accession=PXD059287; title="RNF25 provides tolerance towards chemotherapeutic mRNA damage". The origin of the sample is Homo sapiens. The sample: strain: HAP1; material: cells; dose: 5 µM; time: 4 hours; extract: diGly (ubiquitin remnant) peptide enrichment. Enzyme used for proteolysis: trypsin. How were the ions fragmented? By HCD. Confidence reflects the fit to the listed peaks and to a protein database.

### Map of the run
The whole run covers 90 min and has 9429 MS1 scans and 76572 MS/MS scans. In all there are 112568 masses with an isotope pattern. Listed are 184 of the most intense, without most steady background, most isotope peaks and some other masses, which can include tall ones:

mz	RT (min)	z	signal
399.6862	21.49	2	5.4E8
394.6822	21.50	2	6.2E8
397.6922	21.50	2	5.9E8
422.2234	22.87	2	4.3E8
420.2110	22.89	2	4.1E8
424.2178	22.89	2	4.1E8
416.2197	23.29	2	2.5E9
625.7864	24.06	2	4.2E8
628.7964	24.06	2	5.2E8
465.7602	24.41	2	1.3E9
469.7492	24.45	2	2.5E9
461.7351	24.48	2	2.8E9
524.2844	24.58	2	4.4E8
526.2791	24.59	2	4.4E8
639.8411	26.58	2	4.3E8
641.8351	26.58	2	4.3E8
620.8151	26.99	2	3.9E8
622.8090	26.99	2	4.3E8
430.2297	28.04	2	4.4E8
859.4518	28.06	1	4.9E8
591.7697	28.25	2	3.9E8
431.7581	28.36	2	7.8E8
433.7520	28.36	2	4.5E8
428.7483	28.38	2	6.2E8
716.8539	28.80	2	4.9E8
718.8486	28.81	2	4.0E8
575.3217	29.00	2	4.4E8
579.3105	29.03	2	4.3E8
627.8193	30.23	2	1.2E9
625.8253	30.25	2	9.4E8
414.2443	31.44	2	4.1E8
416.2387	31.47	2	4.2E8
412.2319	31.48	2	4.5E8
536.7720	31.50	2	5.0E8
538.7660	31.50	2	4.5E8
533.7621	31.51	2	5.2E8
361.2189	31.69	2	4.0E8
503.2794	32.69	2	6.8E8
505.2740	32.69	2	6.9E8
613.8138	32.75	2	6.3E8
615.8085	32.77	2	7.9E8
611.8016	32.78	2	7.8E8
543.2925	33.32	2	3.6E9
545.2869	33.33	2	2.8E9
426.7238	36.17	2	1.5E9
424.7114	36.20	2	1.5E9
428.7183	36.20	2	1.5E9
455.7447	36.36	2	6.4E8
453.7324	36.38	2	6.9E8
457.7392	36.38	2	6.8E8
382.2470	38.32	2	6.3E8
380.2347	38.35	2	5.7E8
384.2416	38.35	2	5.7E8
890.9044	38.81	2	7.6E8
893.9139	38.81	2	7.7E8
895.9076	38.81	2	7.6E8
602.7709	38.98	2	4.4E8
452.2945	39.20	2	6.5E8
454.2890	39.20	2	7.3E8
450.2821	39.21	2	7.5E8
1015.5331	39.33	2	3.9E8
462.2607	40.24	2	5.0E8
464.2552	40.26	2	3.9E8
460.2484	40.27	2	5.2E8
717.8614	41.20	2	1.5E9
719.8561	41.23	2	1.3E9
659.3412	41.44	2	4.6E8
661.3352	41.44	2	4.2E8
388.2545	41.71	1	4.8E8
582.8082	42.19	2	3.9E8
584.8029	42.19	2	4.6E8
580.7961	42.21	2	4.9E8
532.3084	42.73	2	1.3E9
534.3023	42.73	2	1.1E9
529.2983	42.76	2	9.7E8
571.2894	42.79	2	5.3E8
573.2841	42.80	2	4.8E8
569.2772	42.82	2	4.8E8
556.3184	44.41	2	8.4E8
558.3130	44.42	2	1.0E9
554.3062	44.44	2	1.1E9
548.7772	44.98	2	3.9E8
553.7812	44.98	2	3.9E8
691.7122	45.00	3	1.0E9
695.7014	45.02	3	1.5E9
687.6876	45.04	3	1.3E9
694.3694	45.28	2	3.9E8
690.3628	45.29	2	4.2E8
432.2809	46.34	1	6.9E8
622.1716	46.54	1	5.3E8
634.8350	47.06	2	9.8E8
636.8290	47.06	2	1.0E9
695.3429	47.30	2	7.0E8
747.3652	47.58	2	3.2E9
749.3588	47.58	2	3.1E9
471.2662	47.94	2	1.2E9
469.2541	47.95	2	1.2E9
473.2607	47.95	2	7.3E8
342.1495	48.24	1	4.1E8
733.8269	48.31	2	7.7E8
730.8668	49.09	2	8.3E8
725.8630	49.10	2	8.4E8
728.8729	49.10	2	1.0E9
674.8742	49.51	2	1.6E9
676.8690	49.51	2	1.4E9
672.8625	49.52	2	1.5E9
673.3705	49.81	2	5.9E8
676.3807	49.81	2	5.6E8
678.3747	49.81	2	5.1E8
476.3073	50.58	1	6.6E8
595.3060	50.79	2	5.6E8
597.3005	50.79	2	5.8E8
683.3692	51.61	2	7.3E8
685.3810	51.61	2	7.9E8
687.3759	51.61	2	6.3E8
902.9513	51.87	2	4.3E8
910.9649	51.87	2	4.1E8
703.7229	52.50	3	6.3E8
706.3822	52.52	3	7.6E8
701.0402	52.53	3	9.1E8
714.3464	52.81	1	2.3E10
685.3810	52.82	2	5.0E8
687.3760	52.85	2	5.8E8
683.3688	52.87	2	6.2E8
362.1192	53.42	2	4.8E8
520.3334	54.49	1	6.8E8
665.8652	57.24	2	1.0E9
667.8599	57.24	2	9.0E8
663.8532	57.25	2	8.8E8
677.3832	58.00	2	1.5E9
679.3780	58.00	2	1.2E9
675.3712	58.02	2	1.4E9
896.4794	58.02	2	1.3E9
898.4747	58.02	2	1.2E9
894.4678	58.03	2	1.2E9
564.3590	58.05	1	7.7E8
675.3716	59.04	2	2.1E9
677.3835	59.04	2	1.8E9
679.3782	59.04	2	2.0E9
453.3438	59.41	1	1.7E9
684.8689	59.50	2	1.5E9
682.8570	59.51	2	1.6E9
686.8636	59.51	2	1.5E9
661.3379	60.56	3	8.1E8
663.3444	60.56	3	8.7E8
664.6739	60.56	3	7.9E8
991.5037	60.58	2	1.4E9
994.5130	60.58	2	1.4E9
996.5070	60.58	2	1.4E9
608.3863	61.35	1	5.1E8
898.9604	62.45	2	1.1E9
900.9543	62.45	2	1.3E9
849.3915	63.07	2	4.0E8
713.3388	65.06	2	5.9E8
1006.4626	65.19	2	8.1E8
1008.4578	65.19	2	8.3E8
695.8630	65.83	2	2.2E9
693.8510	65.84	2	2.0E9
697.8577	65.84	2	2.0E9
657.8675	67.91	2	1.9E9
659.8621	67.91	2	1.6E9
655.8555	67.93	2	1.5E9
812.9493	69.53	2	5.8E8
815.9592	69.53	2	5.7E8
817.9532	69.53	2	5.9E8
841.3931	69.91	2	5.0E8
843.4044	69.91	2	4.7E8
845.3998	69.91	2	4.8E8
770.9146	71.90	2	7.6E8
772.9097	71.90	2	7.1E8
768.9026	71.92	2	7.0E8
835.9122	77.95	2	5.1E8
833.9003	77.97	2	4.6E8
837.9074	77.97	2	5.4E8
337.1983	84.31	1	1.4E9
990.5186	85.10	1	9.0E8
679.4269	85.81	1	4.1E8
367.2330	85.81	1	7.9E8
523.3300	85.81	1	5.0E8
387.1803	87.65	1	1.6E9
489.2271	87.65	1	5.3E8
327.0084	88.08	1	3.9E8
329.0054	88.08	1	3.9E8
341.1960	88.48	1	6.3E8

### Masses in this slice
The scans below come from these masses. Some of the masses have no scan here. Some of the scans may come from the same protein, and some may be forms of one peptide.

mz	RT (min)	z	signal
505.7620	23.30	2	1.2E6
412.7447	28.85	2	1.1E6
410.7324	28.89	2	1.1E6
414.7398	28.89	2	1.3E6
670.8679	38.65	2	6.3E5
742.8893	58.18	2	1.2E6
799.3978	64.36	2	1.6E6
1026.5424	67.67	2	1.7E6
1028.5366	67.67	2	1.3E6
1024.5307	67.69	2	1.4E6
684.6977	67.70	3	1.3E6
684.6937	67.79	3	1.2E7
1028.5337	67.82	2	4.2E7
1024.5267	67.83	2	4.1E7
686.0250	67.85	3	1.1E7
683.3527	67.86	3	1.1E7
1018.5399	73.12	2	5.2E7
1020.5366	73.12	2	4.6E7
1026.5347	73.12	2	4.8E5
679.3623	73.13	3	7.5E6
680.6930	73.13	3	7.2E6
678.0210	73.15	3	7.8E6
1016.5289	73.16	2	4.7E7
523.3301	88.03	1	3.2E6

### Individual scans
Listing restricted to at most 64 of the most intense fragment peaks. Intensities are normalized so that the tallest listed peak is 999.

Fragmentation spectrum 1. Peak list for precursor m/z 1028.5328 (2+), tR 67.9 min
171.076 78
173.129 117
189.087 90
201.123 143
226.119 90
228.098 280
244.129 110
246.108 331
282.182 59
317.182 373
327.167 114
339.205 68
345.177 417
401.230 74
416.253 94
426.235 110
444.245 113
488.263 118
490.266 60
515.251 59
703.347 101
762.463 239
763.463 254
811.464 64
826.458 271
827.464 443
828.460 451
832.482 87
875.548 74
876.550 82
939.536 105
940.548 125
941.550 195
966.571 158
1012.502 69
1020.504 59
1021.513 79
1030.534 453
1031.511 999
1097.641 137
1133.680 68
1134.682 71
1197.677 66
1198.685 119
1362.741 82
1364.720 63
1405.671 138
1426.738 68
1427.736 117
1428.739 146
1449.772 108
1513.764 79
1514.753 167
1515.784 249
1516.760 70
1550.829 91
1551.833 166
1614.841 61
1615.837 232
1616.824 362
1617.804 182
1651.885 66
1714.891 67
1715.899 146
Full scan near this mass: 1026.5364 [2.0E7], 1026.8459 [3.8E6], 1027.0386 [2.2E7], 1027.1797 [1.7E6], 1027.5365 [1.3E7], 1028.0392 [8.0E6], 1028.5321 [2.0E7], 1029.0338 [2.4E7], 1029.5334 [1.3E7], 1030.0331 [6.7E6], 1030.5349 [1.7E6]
Top hit: TSGVVTSC[+125.0477]TGVLPQLSM[+15.9949]VK[+8.0142] (high)
Fragment annotation:
- 401.230: y3
- 488.263: y4
- 826.458: y7
- 939.536: y8
- 189.087: b2
- 246.108: b3
- 345.177: b4
- 444.245: b5
- 762.463: y7-64
- 875.548: y8-64
- 171.076: b2-18
- 228.098: b3-18
- 327.167: b4-18
- 426.235: b5-18
- 317.182: a4
- 416.253: a5
- 226.119: internal-SGV-18
- 244.129: internal-SGV
- 339.205: internal-LPQ
- 876.550: y8-64 isotope

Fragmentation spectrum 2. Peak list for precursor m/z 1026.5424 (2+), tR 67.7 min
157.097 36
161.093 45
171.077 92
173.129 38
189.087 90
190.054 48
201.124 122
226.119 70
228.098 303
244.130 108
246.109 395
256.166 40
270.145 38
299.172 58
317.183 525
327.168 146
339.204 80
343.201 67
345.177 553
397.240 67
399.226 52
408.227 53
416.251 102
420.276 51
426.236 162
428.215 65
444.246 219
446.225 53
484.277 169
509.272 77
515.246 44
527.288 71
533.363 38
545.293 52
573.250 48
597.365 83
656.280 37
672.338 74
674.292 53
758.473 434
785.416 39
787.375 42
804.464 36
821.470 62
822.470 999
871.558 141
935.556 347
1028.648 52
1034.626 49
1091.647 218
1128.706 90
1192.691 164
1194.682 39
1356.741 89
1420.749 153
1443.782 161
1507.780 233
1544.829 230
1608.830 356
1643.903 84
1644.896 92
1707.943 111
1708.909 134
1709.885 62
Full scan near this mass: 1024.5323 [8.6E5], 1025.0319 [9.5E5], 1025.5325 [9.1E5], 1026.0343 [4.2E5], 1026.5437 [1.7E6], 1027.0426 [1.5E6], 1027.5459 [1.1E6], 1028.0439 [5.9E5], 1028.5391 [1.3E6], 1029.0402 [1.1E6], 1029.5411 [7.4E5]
Against scan 1, this peptide measures about 3.98 Da lighter. The peaks in common include that scan's b2, b3, b4 and b5. Moved by the same mass: that scan's y3 to 397.240, y4 to 484.277, y7 to 822.470, y8 to 935.556.
Top hit: TSGVVTSC[+125.0477]TGVLPQLSM[+15.9949]VK[+4.0251] (high)
Fragment annotation:
- 397.240: y3
- 484.277: y4
- 597.365: y5
- 822.470: y7
- 935.556: y8
- 1034.626: y9
- 1091.647: y10
- 1192.691: y11
- 1420.749: y12
- 1507.780: y13
- 1608.830: y14
- 189.087: b2
- 246.109: b3
- 345.177: b4
- 444.246: b5
- 545.293: b6
- 420.276: y4-64
- 533.363: y5-64
- 758.473: y7-64
- 804.464: y7-18
- 871.558: y8-64
- 1443.782: y13-64
- 1544.829: y14-64
- 1643.903: y15-64
- 171.077: b2-18
- 228.098: b3-18
- 327.168: b4-18
- 426.236: b5-18
- 527.288: b6-18
- 161.093: a2
- 317.183: a4
- 416.251: a5
- 157.097: internal-GV
- 173.129: internal-VT-28
- 201.124: internal-VT
- 226.119: internal-PQ
- 244.130: internal-SGV
- 256.166: internal-GVV
- 339.204: internal-LPQ
- 672.338: internal-PQLSM[+15.9949]V
- 1644.896: y15-64 isotope

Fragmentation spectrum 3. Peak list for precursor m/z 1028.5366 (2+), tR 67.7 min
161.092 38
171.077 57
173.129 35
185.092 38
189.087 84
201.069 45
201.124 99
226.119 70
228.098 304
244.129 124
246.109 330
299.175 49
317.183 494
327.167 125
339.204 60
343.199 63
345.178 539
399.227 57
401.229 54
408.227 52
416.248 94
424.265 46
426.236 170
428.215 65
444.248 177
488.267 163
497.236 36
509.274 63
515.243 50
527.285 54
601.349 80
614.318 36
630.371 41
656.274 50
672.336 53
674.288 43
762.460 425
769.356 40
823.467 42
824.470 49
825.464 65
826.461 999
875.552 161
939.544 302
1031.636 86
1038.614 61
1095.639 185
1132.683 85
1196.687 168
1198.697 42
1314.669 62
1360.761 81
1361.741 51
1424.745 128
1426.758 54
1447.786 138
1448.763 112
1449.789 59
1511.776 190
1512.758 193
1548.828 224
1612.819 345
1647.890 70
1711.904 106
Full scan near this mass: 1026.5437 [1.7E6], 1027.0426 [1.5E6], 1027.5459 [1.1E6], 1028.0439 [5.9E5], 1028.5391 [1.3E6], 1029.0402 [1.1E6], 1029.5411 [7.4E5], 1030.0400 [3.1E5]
Same precursor as scan 1 and at about the same time. Recurring here: scan 1's b2, b3, b4, b5, y3, y4, y7 and y8.
Top hit: TSGVVTSC[+125.0477]TGVLPQLSM[+15.9949]VK[+8.0142] (high)
Fragment annotation:
- 401.229: y3
- 488.267: y4
- 601.349: y5
- 826.461: y7
- 939.544: y8
- 1038.614: y9
- 1095.639: y10
- 1196.687: y11
- 1424.745: y12
- 1511.776: y13
- 1612.819: y14
- 1711.904: y15
- 189.087: b2
- 246.109: b3
- 345.178: b4
- 444.248: b5
- 424.265: y4-64
- 762.460: y7-64
- 875.552: y8-64
- 1031.636: y10-64
- 1132.683: y11-64
- 1548.828: y14-64
- 1647.890: y15-64
- 171.077: b2-18
- 228.098: b3-18
- 327.167: b4-18
- 426.236: b5-18
- 527.285: b6-18
- 614.318: b7-18
- 161.092: a2
- 317.183: a4
- 173.129: internal-VT-28
- 201.124: internal-VT
- 226.119: internal-PQ
- 244.129: internal-SGV
- 339.204: internal-LPQ
- 343.199: internal-SGVV
- 672.336: internal-PQLSM[+15.9949]V

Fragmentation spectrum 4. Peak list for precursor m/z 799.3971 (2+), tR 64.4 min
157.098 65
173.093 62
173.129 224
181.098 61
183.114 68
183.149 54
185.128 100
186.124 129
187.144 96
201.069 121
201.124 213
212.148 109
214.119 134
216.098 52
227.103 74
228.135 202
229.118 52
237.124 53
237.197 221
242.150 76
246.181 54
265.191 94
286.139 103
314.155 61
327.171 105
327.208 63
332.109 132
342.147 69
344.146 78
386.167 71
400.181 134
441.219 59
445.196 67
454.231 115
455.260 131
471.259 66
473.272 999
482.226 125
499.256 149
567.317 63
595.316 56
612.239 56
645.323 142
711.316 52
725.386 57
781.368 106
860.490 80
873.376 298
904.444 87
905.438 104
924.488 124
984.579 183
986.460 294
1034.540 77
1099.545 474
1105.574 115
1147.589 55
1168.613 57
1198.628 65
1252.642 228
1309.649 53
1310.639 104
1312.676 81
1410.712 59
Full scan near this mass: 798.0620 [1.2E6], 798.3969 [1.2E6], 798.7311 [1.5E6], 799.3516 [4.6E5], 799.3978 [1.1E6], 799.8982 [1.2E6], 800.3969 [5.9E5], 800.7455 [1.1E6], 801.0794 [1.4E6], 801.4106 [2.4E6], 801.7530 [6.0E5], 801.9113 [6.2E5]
Top hit: GDINVLLC[+125.0477]GDPGTAK (high)
Fragment annotation:
- 473.272: y5
- 645.323: y7
- 873.376: y8
- 986.460: y9
- 1099.545: y10
- 1198.628: y11
- 1312.676: y12
- 286.139: b3
- 400.181: b4
- 499.256: b5
- 201.124: y2-17
- 455.260: y5-18
- 314.155: y7-18(2+)
- 482.226: b5-17
- 595.316: b6-17
- 471.259: a5
- 173.093: internal-TA
- 186.124: internal-NV-28
- 214.119: internal-NV
- 228.135: internal-IN
- 229.118: internal-DI
- 342.147: internal-LC[+125.0477]

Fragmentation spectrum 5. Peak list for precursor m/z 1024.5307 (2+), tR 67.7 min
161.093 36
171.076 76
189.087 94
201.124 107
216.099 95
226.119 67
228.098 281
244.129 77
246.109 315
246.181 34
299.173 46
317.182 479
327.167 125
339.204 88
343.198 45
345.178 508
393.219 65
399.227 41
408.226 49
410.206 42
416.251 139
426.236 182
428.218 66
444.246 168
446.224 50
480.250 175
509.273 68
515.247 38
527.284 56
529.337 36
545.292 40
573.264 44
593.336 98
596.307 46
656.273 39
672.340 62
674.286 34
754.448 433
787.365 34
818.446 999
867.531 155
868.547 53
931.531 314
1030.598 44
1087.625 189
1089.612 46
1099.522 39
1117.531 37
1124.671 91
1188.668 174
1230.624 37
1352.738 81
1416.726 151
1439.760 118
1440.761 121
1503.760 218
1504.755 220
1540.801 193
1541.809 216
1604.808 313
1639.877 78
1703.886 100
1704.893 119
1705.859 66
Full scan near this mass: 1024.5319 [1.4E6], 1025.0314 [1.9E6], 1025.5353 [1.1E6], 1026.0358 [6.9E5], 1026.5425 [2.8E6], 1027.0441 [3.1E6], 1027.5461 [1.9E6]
Relative to scan 2, this peptide measures about 4.02 Da lighter. Recurring here: scan 2's b2, b3, b4, b5 and b6. Moved by the same mass: that scan's y3 to 393.219, y4 to 480.250, y5 to 593.336, y7 to 818.446, y8 to 931.531.
Top hit: TSGVVTSC[+125.0477]TGVLPQLSM[+15.9949]VK (high)
Fragment annotation:
- 246.181: y2
- 393.219: y3
- 480.250: y4
- 593.336: y5
- 818.446: y7
- 931.531: y8
- 1030.598: y9
- 1087.625: y10
- 1188.668: y11
- 1416.726: y12
- 1503.760: y13
- 1604.808: y14
- 1703.886: y15
- 189.087: b2
- 246.109: b3
- 345.178: b4
- 444.246: b5
- 545.292: b6
- 1117.531: b11
- 529.337: y5-64
- 754.448: y7-64
- 867.531: y8-64
- 1124.671: y11-64
- 1439.760: y13-64
- 1540.801: y14-64
- 1639.877: y15-64
- 171.076: b2-18
- 228.098: b3-18
- 327.167: b4-18
- 426.236: b5-18
- 527.284: b6-18
- 1099.522: b11-18
- 161.093: a2
- 317.182: a4
- 416.251: a5
- 201.124: internal-VT
- 226.119: internal-PQ
- 244.129: internal-SGV
- 339.204: internal-LPQ
- 343.198: internal-SGVV
- 672.340: internal-PQLSM[+15.9949]V
- 1440.761: y13-64 isotope
- 1504.755: y13 isotope
- 1541.809: y14-64 isotope
- 1704.893: y15 isotope

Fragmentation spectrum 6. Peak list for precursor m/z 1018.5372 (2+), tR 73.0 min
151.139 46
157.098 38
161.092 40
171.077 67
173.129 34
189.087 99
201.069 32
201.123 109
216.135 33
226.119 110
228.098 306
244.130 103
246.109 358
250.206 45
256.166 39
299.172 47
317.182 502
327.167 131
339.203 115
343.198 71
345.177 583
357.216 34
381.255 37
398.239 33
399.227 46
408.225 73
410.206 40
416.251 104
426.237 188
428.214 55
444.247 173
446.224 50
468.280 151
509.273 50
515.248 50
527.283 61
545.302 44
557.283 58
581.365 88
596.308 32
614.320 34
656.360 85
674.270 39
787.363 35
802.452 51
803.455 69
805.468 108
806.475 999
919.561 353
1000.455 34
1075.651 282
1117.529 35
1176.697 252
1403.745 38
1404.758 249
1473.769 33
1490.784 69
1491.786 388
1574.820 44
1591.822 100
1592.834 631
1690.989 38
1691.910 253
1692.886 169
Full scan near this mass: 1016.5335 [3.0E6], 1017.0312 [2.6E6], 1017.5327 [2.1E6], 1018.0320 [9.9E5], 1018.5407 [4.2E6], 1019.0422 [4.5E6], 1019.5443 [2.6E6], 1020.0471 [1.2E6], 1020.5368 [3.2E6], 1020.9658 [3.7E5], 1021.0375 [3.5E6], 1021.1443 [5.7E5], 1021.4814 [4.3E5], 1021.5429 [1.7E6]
Compared with scan 2, the neutral mass is about 16.01 Da lighter. Recurring here: that scan's b2, b3, b4 and b5. Moved by the same mass: scan 2's y5 to 581.365, y7 to 806.475, y8 to 919.561, y10 to 1075.651, y11 to 1176.697.
Top hit: TSGVVTSC[+125.0477]TGVLPQLSMVK[+4.0251] (high)
Fragment annotation:
- 151.139: y1
- 250.206: y2
- 468.280: y4
- 581.365: y5
- 806.475: y7
- 919.561: y8
- 1075.651: y10
- 1176.697: y11
- 1404.758: y12
- 1491.786: y13
- 1592.834: y14
- 1691.910: y15
- 189.087: b2
- 246.109: b3
- 345.177: b4
- 444.247: b5
- 1117.529: b11
- 1473.769: y13-18
- 1574.820: y14-18
- 171.077: b2-18
- 228.098: b3-18
- 327.167: b4-18
- 426.237: b5-18
- 527.283: b6-18
- 614.320: b7-18
- 161.092: a2
- 317.182: a4
- 416.251: a5
- 157.098: internal-GV
- 173.129: internal-VT-28
- 201.123: internal-VT
- 226.119: internal-PQ
- 244.130: internal-SGV
- 256.166: internal-GVV
- 339.203: internal-LPQ
- 343.198: internal-SGVV
- 357.216: internal-GVVT

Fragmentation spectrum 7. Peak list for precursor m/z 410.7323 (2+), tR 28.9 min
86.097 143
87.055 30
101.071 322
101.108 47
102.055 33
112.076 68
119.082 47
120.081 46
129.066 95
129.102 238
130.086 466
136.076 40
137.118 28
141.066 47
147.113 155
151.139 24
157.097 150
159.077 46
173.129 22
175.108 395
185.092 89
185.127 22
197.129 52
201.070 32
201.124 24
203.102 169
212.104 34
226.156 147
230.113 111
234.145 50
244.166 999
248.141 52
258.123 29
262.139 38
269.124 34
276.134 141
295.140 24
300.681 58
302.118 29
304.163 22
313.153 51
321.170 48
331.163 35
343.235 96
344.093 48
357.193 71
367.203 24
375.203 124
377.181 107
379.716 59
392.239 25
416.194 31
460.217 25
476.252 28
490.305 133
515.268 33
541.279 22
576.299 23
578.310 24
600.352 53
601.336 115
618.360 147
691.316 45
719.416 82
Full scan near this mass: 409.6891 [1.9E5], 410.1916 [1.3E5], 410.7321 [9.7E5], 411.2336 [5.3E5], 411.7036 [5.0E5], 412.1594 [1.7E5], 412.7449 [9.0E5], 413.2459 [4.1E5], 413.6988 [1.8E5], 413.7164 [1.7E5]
Top hit: TTQFVPK (very high)
Fragment annotation:
- 147.113: y1
- 244.166: y2
- 343.235: y3
- 490.305: y4
- 618.360: y5
- 719.416: y6
- 203.102: b2
- 331.163: b3
- 129.102: y1-18
- 130.086: y1-17
- 226.156: y2-18
- 601.336: y5-17
- 185.092: b2-18
- 313.153: b3-18
- 460.217: b4-18
- 175.108: a2
- 197.129: internal-VP
- 212.104: internal-TQ-18
- 230.113: internal-TQ
- 248.141: internal-QF-28
- 276.134: internal-QF
- 375.203: internal-QFV
- 377.181: internal-TQF
- 476.252: internal-TQFV
- 101.071: Q immonium
- 101.108: K immonium
- 120.081: F immonium

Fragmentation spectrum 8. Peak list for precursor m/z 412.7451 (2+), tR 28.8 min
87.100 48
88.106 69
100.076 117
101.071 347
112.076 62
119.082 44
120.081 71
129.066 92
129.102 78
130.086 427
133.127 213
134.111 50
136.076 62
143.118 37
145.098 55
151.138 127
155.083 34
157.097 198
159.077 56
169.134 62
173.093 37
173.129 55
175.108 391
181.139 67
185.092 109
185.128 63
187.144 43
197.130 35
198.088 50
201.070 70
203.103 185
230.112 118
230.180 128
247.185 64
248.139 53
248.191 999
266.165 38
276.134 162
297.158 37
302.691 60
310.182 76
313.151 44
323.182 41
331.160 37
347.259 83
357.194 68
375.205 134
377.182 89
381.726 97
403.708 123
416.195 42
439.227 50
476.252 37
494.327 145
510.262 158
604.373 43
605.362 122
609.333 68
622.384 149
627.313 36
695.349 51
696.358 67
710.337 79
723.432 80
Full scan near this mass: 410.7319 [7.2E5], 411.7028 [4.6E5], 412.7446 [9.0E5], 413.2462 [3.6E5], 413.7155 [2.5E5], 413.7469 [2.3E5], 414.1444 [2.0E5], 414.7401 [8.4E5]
Relative to scan 7, this peptide measures about 4.03 Da heavier. Shared peaks include that scan's b2 and b3. Shifted by that mass: scan 7's y1 to 151.138, y2 to 248.191, y3 to 347.259, y4 to 494.327, y5 to 622.384.
Top hit: TTQFVPK(+4.03) (very high)
Fragment annotation:
- 151.138: y1
- 248.191: y2
- 347.259: y3
- 494.327: y4
- 622.384: y5
- 723.432: y6
- 203.103: b2
- 331.160: b3
- 133.127: y1-18
- 134.111: y1-17
- 230.180: y2-18
- 605.362: y5-17
- 185.092: b2-18
- 313.151: b3-18
- 175.108: a2
- 375.205: internal-QFV
- 377.182: internal-TQF
- 476.252: internal-TQFV
- 101.071: Q immonium
- 120.081: F immonium

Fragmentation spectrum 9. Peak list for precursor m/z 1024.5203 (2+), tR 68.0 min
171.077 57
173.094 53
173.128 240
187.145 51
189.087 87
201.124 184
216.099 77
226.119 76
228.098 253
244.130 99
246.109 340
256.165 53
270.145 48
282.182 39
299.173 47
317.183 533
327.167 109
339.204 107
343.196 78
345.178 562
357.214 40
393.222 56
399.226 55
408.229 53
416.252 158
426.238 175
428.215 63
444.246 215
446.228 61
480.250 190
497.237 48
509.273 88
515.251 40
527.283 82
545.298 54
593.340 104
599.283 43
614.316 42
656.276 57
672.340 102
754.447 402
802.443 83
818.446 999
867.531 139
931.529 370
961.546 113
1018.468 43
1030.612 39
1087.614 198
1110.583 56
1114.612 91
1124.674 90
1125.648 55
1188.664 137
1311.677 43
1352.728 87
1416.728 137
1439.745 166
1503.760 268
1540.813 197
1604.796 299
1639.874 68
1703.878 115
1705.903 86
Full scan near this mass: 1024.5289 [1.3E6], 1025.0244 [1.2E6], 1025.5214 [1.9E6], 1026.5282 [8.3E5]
The same precursor as scan 5 and at about the same time. Recurring here: that scan's y8, y9, y10, y11, y12, y13, y14 and y15.
Top hit: TSGVVTSC[+125.0477]TGVLPQLSM[+15.9949]VK (high)
Fragment annotation:
- 393.222: y3
- 480.250: y4
- 593.340: y5
- 818.446: y7
- 931.529: y8
- 1030.612: y9
- 1087.614: y10
- 1188.664: y11
- 1416.728: y12
- 1503.760: y13
- 1604.796: y14
- 1703.878: y15
- 189.087: b2
- 246.109: b3
- 345.178: b4
- 444.246: b5
- 545.298: b6
- 754.447: y7-64
- 867.531: y8-64
- 1124.674: y11-64
- 1352.728: y12-64
- 1540.813: y14-64
- 1639.874: y15-64
- 171.077: b2-18
- 228.098: b3-18
- 327.167: b4-18
- 426.238: b5-18
- 527.283: b6-18
- 614.316: b7-18
- 317.183: a4
- 416.252: a5
- 173.128: internal-VT-28
- 201.124: internal-VT
- 226.119: internal-PQ
- 244.130: internal-SGV
- 256.165: internal-GVV
- 339.204: internal-LPQ
- 343.196: internal-SGVV
- 357.214: internal-GVVT
- 672.340: internal-PQLSM[+15.9949]V

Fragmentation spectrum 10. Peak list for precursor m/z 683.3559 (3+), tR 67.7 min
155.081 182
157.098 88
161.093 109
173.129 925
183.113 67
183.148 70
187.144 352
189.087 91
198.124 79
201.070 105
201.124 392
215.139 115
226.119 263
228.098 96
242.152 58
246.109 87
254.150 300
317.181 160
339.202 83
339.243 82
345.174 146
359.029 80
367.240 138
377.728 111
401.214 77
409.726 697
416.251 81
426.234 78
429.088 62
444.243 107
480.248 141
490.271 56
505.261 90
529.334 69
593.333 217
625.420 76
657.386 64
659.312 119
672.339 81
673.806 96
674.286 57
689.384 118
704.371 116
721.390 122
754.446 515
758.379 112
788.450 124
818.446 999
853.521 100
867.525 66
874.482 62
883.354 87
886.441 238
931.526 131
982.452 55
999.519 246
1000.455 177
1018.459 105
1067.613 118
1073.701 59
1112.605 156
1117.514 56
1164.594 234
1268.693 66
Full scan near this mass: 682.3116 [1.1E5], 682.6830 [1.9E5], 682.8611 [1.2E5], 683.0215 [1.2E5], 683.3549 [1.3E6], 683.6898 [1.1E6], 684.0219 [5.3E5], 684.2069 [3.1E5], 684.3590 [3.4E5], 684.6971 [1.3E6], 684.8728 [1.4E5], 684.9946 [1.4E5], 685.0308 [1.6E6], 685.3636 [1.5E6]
The same neutral mass as scan 5, at another charge and at about the same time. The peaks in common include that scan's b3, b4, b5, b11, y4, y5, y7 and y8.
Top hit: TSGVVTSC[+125.0477]TGVLPQLSM[+15.9949]VK (high)
Fragment annotation:
- 480.248: y4
- 593.333: y5
- 721.390: y6
- 818.446: y7
- 409.726: y7(2+)
- 931.526: y8
- 189.087: b2
- 246.109: b3
- 345.174: b4
- 444.243: b5
- 1018.459: b10
- 1117.514: b11
- 529.334: y5-64
- 704.371: y6-17
- 754.446: y7-64
- 377.728: y7-64(2+)
- 401.214: y7-17(2+)
- 867.525: y8-64
- 228.098: b3-18
- 426.234: b5-18
- 1000.455: b10-18
- 161.093: a2
- 317.181: a4
- 416.251: a5
- 339.202: internal-LPQ
- 672.339: internal-PQLSM[+15.9949]V

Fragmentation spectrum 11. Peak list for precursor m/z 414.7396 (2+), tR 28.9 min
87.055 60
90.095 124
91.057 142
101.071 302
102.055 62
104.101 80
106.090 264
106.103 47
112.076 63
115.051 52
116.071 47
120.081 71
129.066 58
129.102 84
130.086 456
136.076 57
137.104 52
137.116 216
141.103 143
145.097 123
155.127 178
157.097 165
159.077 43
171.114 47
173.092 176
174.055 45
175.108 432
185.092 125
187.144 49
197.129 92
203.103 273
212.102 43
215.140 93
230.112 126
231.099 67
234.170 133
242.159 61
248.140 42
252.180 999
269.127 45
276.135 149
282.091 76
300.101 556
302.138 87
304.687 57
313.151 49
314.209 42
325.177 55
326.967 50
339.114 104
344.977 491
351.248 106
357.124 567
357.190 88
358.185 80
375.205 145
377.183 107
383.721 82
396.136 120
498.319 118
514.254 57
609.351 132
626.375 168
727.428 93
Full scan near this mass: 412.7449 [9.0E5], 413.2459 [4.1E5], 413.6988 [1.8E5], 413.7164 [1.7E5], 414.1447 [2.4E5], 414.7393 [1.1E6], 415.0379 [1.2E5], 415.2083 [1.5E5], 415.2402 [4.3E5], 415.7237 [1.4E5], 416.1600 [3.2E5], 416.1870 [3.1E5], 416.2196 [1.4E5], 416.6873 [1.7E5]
Against scan 7, the neutral mass is about 8.01 Da heavier. Recurring here: that scan's b2. Moved by the same mass: that scan's y1 to 155.127, y2 to 252.180, y3 to 351.248, y4 to 498.319, y5 to 626.375.
Top hit: TTQFVPK(+8.01) (very high)
Fragment annotation:
- 155.127: y1
- 252.180: y2
- 351.248: y3
- 498.319: y4
- 626.375: y5
- 727.428: y6
- 203.103: b2
- 137.116: y1-18
- 234.170: y2-18
- 609.351: y5-17
- 185.092: b2-18
- 313.151: b3-18
- 175.108: a2
- 375.205: internal-QFV
- 377.183: internal-TQF
- 101.071: Q immonium
- 120.081: F immonium

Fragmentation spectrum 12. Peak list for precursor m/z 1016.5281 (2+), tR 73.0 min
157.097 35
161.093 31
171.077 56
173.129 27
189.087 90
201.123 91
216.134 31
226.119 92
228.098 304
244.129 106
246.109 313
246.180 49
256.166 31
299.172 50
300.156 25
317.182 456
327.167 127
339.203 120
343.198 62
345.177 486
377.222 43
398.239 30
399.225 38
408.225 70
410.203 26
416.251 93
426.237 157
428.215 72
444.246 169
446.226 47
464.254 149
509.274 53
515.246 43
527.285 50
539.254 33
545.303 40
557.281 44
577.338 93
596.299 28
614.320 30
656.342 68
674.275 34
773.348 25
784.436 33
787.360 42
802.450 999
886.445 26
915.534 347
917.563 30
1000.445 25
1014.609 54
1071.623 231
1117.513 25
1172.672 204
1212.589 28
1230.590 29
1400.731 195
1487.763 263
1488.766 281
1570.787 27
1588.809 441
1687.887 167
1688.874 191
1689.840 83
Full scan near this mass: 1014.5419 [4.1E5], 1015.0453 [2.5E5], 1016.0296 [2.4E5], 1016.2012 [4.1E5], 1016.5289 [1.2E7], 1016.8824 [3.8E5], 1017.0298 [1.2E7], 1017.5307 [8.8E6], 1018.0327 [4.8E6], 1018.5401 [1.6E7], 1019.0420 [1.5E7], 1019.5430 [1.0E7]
Compared with scan 6, the neutral mass is about 4.02 Da lighter. Shared peaks include scan 6's b2, b3, b4, b5 and b11. Moved by the same mass: scan 6's y2 to 246.180, y4 to 464.254, y5 to 577.338, y7 to 802.450, y8 to 915.534.
Top hit: TSGVVTSC[+125.0477]TGVLPQLSMVK (high)
Fragment annotation:
- 246.180: y2
- 377.222: y3
- 464.254: y4
- 577.338: y5
- 802.450: y7
- 915.534: y8
- 1014.609: y9
- 1071.623: y10
- 1172.672: y11
- 1400.731: y12
- 1487.763: y13
- 1588.809: y14
- 1687.887: y15
- 189.087: b2
- 246.109: b3
- 345.177: b4
- 444.246: b5
- 1117.513: b11
- 784.436: y7-18
- 1570.787: y14-18
- 171.077: b2-18
- 228.098: b3-18
- 327.167: b4-18
- 426.237: b5-18
- 527.285: b6-18
- 614.320: b7-18
- 1000.445: b10-18
- 1212.589: b12-18
- 161.093: a2
- 317.182: a4
- 416.251: a5
- 157.097: internal-GV
- 173.129: internal-VT-28
- 201.123: internal-VT
- 226.119: internal-PQ
- 244.129: internal-SGV
- 256.166: internal-GVV
- 339.203: internal-LPQ
- 343.198: internal-SGVV
- 656.342: internal-PQLSMV
- 1488.766: y13 isotope

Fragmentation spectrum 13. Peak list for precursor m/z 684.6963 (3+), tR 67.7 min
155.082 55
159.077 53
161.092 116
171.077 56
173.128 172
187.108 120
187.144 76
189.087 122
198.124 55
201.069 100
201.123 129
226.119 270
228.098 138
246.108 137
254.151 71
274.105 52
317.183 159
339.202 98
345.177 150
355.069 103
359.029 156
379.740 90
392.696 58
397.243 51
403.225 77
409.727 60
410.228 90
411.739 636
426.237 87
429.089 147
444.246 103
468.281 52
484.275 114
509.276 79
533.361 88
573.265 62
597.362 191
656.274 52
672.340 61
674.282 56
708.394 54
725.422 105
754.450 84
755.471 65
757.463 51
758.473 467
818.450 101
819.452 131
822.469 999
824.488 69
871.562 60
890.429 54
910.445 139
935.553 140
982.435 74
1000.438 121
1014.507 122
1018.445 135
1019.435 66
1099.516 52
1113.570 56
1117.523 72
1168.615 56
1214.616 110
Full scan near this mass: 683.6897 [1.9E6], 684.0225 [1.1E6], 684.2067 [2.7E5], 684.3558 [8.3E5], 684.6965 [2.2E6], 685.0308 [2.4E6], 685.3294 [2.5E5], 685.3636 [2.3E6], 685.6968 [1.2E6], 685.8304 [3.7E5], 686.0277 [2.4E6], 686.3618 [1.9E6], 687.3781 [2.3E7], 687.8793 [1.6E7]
The same neutral mass as scan 2, at another charge and at about the same time. Shared peaks include scan 2's b3, b4, b5, y3, y4, y5, y7 and y8.
Top hit: TSGVVTSC[+125.0477]TGVLPQLSM[+15.9949]VK[+4.0251] (high)
Fragment annotation:
- 397.243: y3
- 484.275: y4
- 597.362: y5
- 725.422: y6
- 822.469: y7
- 411.739: y7(2+)
- 935.553: y8
- 468.281: y8(2+)
- 189.087: b2
- 246.108: b3
- 345.177: b4
- 444.246: b5
- 1018.445: b10
- 1117.523: b11
- 533.361: y5-64
- 708.394: y6-17
- 758.473: y7-64
- 379.740: y7-64(2+)
- 403.225: y7-17(2+)
- 871.562: y8-64
- 171.077: b2-18
- 228.098: b3-18
- 426.237: b5-18
- 1000.438: b10-18
- 1099.516: b11-18
- 161.092: a2
- 317.183: a4
- 159.077: internal-TG
- 173.128: internal-VT-28
- 198.124: internal-PQ-28
- 201.123: internal-VT
- 226.119: internal-PQ
- 339.202: internal-LPQ
- 672.340: internal-PQLSM[+15.9949]V

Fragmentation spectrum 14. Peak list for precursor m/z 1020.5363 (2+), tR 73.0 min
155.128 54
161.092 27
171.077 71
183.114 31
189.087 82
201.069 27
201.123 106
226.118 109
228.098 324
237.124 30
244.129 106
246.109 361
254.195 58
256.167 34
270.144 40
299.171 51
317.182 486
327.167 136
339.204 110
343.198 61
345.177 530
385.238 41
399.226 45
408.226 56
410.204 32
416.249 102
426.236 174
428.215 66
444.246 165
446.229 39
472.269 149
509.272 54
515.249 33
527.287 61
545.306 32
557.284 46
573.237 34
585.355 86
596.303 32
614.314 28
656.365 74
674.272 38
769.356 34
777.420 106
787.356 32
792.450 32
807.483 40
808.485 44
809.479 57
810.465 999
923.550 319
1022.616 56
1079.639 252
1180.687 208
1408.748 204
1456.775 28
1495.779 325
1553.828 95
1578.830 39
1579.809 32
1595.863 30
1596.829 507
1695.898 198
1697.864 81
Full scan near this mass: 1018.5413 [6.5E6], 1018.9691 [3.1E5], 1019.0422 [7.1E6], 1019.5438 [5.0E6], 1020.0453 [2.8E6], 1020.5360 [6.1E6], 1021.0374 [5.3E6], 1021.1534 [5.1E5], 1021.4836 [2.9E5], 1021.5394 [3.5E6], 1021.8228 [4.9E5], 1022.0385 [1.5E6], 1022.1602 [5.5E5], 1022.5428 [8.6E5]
Compared with scan 12, this peptide measures about 8.02 Da heavier. The peaks in common include that scan's b2, b3, b4 and b5. Moved by the same mass: scan 12's y2 to 254.195, y3 to 385.238, y4 to 472.269, y5 to 585.355, y7 to 810.465.
Top hit: TSGVVTSC[+125.0477]TGVLPQLSMVK[+8.0142] (high)
Fragment annotation:
- 155.128: y1
- 254.195: y2
- 385.238: y3
- 472.269: y4
- 585.355: y5
- 810.465: y7
- 923.550: y8
- 1022.616: y9
- 1079.639: y10
- 1180.687: y11
- 1408.748: y12
- 1495.779: y13
- 1596.829: y14
- 1695.898: y15
- 189.087: b2
- 246.109: b3
- 345.177: b4
- 444.246: b5
- 792.450: y7-18
- 1579.809: y14-17
- 171.077: b2-18
- 228.098: b3-18
- 327.167: b4-18
- 426.236: b5-18
- 527.287: b6-18
- 614.314: b7-18
- 161.092: a2
- 317.182: a4
- 416.249: a5
- 183.114: internal-VT-18
- 201.123: internal-VT
- 226.118: internal-PQ
- 244.129: internal-SGV
- 256.167: internal-GVV
- 339.204: internal-LPQ
- 343.198: internal-SGVV

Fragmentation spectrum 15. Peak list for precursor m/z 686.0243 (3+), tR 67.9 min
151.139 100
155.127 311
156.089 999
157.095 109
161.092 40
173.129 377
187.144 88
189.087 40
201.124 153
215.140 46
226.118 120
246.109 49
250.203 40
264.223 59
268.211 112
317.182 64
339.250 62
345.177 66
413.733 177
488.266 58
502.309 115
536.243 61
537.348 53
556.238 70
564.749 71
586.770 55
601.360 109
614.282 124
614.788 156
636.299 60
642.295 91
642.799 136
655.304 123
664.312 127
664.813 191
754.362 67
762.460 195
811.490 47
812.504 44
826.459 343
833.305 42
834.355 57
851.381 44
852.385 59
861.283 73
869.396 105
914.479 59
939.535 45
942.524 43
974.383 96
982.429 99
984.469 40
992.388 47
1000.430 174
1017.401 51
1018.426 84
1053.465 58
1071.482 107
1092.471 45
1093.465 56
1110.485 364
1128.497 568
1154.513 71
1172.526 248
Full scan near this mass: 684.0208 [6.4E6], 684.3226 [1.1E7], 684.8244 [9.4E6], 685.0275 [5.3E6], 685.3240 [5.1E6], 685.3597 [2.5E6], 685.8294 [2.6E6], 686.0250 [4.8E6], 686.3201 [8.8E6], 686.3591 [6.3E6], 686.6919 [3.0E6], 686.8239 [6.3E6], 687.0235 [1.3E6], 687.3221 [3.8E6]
The same neutral mass as scan 1, in a different charge state and at about the same time. Recurring here: scan 1's b2, b3, b4, y4, y7 and y8.
Top hit: TSGVVTSC[+125.0477]TGVLPQLSM[+15.9949]VK[+8.0142] (high)
Fragment annotation:
- 155.127: y1
- 488.266: y4
- 826.459: y7
- 413.733: y7(2+)
- 939.535: y8
- 189.087: b2
- 246.109: b3
- 345.177: b4
- 537.348: y5-64
- 762.460: y7-64
- 161.092: a2
- 317.182: a4

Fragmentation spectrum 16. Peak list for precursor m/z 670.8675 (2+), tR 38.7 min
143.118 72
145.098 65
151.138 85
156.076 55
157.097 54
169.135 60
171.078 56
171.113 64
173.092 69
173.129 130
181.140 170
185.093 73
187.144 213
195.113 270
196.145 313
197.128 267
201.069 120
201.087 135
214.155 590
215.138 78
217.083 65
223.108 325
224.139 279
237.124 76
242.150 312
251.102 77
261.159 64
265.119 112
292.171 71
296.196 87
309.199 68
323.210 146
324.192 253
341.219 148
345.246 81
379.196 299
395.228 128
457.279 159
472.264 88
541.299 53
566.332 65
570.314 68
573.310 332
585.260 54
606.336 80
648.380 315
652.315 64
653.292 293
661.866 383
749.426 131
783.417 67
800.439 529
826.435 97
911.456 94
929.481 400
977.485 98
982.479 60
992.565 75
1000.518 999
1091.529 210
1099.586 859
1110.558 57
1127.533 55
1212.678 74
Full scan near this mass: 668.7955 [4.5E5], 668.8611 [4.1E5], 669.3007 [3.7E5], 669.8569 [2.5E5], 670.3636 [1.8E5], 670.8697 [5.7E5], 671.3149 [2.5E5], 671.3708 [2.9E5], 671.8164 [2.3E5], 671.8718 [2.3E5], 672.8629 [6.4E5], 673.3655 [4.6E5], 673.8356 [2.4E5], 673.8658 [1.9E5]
Top hit: QLVAEQVTYQR(+6.02) (very high)
Fragment annotation:
- 181.140: y1
- 309.199: y2
- 472.264: y3
- 573.310: y4
- 800.439: y6
- 929.481: y7
- 1000.518: y8
- 1099.586: y9
- 1212.678: y10
- 242.150: b2
- 341.219: b3
- 541.299: b5
- 292.171: y2-17
- 783.417: y6-17
- 224.139: b2-18
- 323.210: b3-18
- 324.192: b3-17
- 395.228: b4-17
- 214.155: a2
- 661.866: prec-18(2+)
- 143.118: internal-VA-28
- 171.113: internal-VA
- 173.092: internal-AE-28
- 201.087: internal-AE
- 237.124: internal-TY-28
- 265.119: internal-TY

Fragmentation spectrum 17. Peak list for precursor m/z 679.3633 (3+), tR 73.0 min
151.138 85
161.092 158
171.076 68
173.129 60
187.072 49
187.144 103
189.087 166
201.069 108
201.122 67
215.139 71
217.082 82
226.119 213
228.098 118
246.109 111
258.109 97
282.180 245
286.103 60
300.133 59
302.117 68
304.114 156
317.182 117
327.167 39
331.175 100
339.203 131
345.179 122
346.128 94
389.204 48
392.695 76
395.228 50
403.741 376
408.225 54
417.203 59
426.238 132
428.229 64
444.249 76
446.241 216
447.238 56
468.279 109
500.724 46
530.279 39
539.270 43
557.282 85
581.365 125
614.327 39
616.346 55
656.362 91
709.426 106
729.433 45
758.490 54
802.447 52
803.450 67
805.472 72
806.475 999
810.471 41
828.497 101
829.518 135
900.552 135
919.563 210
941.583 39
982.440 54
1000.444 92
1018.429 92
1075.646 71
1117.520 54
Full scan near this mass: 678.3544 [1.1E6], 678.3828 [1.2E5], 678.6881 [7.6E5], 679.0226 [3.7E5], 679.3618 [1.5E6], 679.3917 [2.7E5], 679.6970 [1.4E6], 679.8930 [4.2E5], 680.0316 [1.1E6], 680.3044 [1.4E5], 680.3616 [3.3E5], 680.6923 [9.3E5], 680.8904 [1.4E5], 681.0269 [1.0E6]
Same neutral mass as scan 6, in a different charge state and at about the same time. Shared peaks include scan 6's b5, b11, y1, y4, y5, y7, y8 and y10.
Top hit: TSGVVTSC[+125.0477]TGVLPQLSMVK[+4.0251] (high)
Fragment annotation:
- 151.138: y1
- 468.279: y4
- 581.365: y5
- 709.426: y6
- 806.475: y7
- 403.741: y7(2+)
- 919.563: y8
- 1075.646: y10
- 189.087: b2
- 246.109: b3
- 345.179: b4
- 444.249: b5
- 1117.520: b11
- 282.180: y5-18(2+)
- 395.228: y7-17(2+)
- 171.076: b2-18
- 228.098: b3-18
- 327.167: b4-18
- 426.238: b5-18
- 1000.444: b10-18
- 161.092: a2
- 317.182: a4
- 173.129: internal-VT-28
- 201.122: internal-VT
- 226.119: internal-PQ
- 339.203: internal-LPQ

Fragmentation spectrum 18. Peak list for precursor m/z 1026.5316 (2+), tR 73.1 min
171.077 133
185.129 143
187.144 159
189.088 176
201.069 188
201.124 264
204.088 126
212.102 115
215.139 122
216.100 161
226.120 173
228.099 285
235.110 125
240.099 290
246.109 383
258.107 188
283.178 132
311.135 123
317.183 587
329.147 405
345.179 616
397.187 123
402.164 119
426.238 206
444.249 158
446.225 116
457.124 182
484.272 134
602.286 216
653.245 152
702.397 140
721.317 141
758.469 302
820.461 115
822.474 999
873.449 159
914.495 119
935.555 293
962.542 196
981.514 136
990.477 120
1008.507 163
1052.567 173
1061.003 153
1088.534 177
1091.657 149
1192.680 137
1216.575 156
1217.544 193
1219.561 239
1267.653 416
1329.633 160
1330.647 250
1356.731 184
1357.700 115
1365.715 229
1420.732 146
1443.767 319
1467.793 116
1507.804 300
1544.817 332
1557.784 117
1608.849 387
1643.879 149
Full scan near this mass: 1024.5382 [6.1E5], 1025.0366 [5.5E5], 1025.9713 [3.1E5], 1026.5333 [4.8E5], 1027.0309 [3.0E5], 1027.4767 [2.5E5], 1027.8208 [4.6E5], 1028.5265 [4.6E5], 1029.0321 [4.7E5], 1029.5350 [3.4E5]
The same neutral mass as scan 13, in a different charge state, but 5 min later. Shared peaks include scan 13's b2, b3, b4, b5, y4, y7 and y8.
Top hit: TSGVVTSC[+125.0477]TGVLPQLSM[+15.9949]VK[+4.0251] (high)
Fragment annotation:
- 484.272: y4
- 822.474: y7
- 935.555: y8
- 1091.657: y10
- 1192.680: y11
- 1420.732: y12
- 1507.804: y13
- 1608.849: y14
- 189.088: b2
- 246.109: b3
- 345.179: b4
- 444.249: b5
- 171.077: b2-18
- 228.099: b3-18
- 426.238: b5-18
- 317.183: a4

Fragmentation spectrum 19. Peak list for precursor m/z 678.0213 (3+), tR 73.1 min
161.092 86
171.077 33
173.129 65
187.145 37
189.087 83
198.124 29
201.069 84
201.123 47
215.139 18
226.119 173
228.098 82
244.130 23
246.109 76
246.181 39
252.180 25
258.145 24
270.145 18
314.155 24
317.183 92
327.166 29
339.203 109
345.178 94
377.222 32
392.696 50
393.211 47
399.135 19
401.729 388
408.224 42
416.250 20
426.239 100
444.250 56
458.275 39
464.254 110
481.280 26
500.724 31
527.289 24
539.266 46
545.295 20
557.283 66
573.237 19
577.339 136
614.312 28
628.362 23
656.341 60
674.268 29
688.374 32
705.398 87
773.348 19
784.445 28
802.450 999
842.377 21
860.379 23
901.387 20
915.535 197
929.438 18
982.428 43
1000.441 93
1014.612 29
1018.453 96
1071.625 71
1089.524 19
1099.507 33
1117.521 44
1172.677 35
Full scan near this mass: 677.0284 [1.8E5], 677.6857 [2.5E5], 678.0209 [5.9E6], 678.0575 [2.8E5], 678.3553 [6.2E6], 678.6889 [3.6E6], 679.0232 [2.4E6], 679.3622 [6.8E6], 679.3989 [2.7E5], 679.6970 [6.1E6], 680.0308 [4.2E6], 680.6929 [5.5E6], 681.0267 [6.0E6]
Same neutral mass as scan 12, in a different charge state and at about the same time. Shared peaks include scan 12's y3, y4, y5, y7, y8, y9, y10 and y11.
Top hit: TSGVVTSC[+125.0477]TGVLPQLSMVK (high)
Fragment annotation:
- 246.181: y2
- 377.222: y3
- 464.254: y4
- 577.339: y5
- 705.398: y6
- 802.450: y7
- 401.729: y7(2+)
- 915.535: y8
- 458.275: y8(2+)
- 1014.612: y9
- 1071.625: y10
- 1172.677: y11
- 189.087: b2
- 246.109: b3
- 345.178: b4
- 444.250: b5
- 545.295: b6
- 860.379: b8
- 1018.453: b10
- 1117.521: b11
- 688.374: y6-17
- 784.445: y7-18
- 393.211: y7-17(2+)
- 171.077: b2-18
- 228.098: b3-18
- 327.166: b4-18
- 426.239: b5-18
- 614.312: b7-18
- 842.377: b8-18
- 1000.441: b10-18
- 1099.507: b11-18
- 161.092: a2
- 317.183: a4
- 416.250: a5
- 1089.524: a11
- 173.129: internal-VT-28
- 198.124: internal-PQ-28
- 201.123: internal-VT
- 226.119: internal-PQ
- 244.130: internal-SGV
- 258.145: internal-TGV
- 339.203: internal-LPQ
- 656.341: internal-PQLSMV

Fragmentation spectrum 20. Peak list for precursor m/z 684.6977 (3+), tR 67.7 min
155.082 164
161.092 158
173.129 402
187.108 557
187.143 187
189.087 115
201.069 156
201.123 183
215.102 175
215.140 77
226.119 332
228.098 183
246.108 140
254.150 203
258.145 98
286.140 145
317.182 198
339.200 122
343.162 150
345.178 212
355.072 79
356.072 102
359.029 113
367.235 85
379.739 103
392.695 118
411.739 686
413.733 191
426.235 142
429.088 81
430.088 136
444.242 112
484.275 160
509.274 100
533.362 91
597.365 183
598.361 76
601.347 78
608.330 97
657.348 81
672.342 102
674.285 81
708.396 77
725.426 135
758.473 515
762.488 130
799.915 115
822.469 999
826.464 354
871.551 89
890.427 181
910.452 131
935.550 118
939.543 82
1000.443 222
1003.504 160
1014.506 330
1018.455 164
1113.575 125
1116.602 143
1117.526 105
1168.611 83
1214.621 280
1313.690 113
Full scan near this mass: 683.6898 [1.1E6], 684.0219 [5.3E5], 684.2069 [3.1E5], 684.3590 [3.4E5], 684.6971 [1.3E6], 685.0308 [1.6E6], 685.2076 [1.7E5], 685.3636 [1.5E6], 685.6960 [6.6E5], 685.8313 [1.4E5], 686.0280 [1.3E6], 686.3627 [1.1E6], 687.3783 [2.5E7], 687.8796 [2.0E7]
Same neutral mass as scan 2, in a different charge state and at about the same time. Recurring here: that scan's b2, b3, b4, b5, y4, y5, y7 and y8.
Top hit: TSGVVTSC[+125.0477]TGVLPQLSM[+15.9949]VK[+4.0251] (high)
Fragment annotation:
- 484.275: y4
- 597.365: y5
- 725.426: y6
- 822.469: y7
- 411.739: y7(2+)
- 935.550: y8
- 189.087: b2
- 246.108: b3
- 345.178: b4
- 444.242: b5
- 1018.455: b10
- 1117.526: b11
- 533.362: y5-64
- 708.396: y6-17
- 758.473: y7-64
- 379.739: y7-64(2+)
- 228.098: b3-18
- 426.235: b5-18
- 1000.443: b10-18
- 161.092: a2
- 317.182: a4
- 258.145: internal-TGV
- 367.235: internal-GVLP
- 672.342: internal-PQLSM[+15.9949]V

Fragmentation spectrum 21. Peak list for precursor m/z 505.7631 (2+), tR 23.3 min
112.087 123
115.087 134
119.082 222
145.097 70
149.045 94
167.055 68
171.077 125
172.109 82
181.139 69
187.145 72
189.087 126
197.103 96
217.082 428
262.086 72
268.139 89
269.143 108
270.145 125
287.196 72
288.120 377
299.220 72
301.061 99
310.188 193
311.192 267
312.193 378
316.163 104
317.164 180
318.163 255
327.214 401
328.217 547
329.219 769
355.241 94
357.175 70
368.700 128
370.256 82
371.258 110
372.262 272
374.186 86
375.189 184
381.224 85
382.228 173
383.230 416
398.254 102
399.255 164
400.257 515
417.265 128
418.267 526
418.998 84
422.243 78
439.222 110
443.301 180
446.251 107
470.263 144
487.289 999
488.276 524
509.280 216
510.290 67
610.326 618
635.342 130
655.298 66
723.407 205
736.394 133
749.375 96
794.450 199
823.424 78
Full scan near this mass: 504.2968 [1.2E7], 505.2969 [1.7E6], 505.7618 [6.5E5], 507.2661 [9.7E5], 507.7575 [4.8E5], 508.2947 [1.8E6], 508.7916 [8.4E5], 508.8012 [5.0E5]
Top hit: TDALTSSPGR(+6.02) (very high)
Fragment annotation:
- 181.139: y1
- 422.243: y4
- 509.280: y5
- 610.326: y6
- 723.407: y7
- 794.450: y8
- 217.082: b2
- 288.120: b3
- 189.087: a2

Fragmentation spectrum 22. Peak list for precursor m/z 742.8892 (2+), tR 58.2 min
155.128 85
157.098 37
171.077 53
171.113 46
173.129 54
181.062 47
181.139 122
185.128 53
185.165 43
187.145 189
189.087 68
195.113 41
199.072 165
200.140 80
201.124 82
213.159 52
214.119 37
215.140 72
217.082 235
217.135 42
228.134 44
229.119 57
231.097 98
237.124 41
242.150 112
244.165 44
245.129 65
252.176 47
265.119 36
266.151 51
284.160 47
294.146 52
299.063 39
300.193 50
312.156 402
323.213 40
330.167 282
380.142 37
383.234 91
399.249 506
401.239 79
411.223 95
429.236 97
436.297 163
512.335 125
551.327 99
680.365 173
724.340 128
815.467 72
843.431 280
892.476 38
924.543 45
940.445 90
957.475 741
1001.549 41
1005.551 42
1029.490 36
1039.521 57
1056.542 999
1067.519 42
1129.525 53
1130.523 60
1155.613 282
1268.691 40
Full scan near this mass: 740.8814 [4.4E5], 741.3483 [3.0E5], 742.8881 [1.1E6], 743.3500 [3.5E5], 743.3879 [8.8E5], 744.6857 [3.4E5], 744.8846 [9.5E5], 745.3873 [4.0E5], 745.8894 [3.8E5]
Top hit: ESLVVNYEDLAAR(+6.02) (very high)
Fragment annotation:
- 181.139: y1
- 252.176: y2
- 323.213: y3
- 436.297: y4
- 551.327: y5
- 680.365: y6
- 843.431: y7
- 957.475: y8
- 1056.542: y9
- 1155.613: y10
- 1268.691: y11
- 217.082: b2
- 330.167: b3
- 429.236: b4
- 940.445: y8-17
- 1039.521: y9-17
- 199.072: b2-18
- 312.156: b3-18
- 411.223: b4-18
- 189.087: a2
- 401.239: a4
- 173.129: internal-SL-28
- 185.128: internal-LA
- 185.165: internal-LV-28
- 201.124: internal-SL
- 213.159: internal-LV
- 214.119: internal-VN
- 229.119: internal-DL
- 300.193: internal-SLV

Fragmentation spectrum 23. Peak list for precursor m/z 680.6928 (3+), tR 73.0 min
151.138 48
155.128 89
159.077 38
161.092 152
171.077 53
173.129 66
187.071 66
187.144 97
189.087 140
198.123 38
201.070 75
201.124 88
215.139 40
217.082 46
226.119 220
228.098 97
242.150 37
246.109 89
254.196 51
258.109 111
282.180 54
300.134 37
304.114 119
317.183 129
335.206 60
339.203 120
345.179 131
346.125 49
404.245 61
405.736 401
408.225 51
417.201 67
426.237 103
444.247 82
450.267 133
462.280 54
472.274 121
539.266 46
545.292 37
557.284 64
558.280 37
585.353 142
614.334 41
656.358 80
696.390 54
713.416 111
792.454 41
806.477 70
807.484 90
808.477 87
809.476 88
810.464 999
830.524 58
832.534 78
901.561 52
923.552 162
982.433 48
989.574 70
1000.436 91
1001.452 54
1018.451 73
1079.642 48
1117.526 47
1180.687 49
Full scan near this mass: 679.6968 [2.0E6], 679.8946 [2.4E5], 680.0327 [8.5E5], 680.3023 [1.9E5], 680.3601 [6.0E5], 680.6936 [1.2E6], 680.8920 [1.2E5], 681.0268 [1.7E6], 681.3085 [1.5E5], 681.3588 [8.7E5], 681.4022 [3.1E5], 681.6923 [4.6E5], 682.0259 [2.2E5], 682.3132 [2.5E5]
The same neutral mass as scan 14, in a different charge state and at about the same time. Shared peaks include that scan's y1, y2, y4, y5, y7, y8, y10 and y11.
Top hit: TSGVVTSC[+125.0477]TGVLPQLSMVK[+8.0142] (high)
Fragment annotation:
- 155.128: y1
- 254.196: y2
- 472.274: y4
- 585.353: y5
- 713.416: y6
- 810.464: y7
- 405.736: y7(2+)
- 923.552: y8
- 462.280: y8(2+)
- 1079.642: y10
- 1180.687: y11
- 189.087: b2
- 246.109: b3
- 345.179: b4
- 444.247: b5
- 545.292: b6
- 1018.451: b10
- 1117.526: b11
- 696.390: y6-17
- 792.454: y7-18
- 171.077: b2-18
- 228.098: b3-18
- 426.237: b5-18
- 1000.436: b10-18
- 161.092: a2
- 317.183: a4
- 159.077: internal-TG
- 173.129: internal-VT-28
- 198.123: internal-PQ-28
- 201.124: internal-VT
- 226.119: internal-PQ
- 242.150: internal-QL
- 339.203: internal-LPQ

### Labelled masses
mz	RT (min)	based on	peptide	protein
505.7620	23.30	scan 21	TDALTSSPGR(+6.02)	MCM2
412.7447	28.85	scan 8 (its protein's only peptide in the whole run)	TTQFVPK(+4.03)	SENP2 (rests on one peptide)
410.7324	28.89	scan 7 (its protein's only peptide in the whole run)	TTQFVPK	SENP2 (rests on one peptide)
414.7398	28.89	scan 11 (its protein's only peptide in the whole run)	TTQFVPK(+8.01)	SENP2 (rests on one peptide)
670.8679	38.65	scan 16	QLVAEQVTYQR(+6.02)	MCM2
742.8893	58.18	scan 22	ESLVVNYEDLAAR(+6.02)	MCM2
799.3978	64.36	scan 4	GDINVLLC[+125.0477]GDPGTAK	MCM2
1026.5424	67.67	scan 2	TSGVVTSC[+125.0477]TGVLPQLSM[+15.9949]VK[+4.0251]	MCM2
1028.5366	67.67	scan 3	TSGVVTSC[+125.0477]TGVLPQLSM[+15.9949]VK[+8.0142]	MCM2
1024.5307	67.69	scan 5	TSGVVTSC[+125.0477]TGVLPQLSM[+15.9949]VK	MCM2
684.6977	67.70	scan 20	TSGVVTSC[+125.0477]TGVLPQLSM[+15.9949]VK[+4.0251]	MCM2
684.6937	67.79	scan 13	TSGVVTSC[+125.0477]TGVLPQLSM[+15.9949]VK[+4.0251]	MCM2
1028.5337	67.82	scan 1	TSGVVTSC[+125.0477]TGVLPQLSM[+15.9949]VK[+8.0142]	MCM2
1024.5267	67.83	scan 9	TSGVVTSC[+125.0477]TGVLPQLSM[+15.9949]VK	MCM2
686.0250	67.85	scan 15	TSGVVTSC[+125.0477]TGVLPQLSM[+15.9949]VK[+8.0142]	MCM2
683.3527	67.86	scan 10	TSGVVTSC[+125.0477]TGVLPQLSM[+15.9949]VK	MCM2
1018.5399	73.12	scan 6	TSGVVTSC[+125.0477]TGVLPQLSMVK[+4.0251]	MCM2
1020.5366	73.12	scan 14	TSGVVTSC[+125.0477]TGVLPQLSMVK[+8.0142]	MCM2
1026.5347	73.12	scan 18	TSGVVTSC[+125.0477]TGVLPQLSM[+15.9949]VK[+4.0251]	MCM2
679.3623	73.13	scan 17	TSGVVTSC[+125.0477]TGVLPQLSMVK[+4.0251]	MCM2
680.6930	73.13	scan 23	TSGVVTSC[+125.0477]TGVLPQLSMVK[+8.0142]	MCM2
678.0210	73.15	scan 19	TSGVVTSC[+125.0477]TGVLPQLSMVK	MCM2
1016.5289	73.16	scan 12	TSGVVTSC[+125.0477]TGVLPQLSMVK	MCM2
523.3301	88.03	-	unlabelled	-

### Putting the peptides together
- Scans 1, 2, 3, 4, 5, 6, 9, 10, 12, 13, 14, 15, 16, 17, 18, 19, 20, 21, 22 and 23: 5 peptides of DNA replication licensing factor MCM2 (MCM2, P49736). These scans cover residues 35-44, 228-240, 308-326, 515-529 and 838-848 of its 904 residues.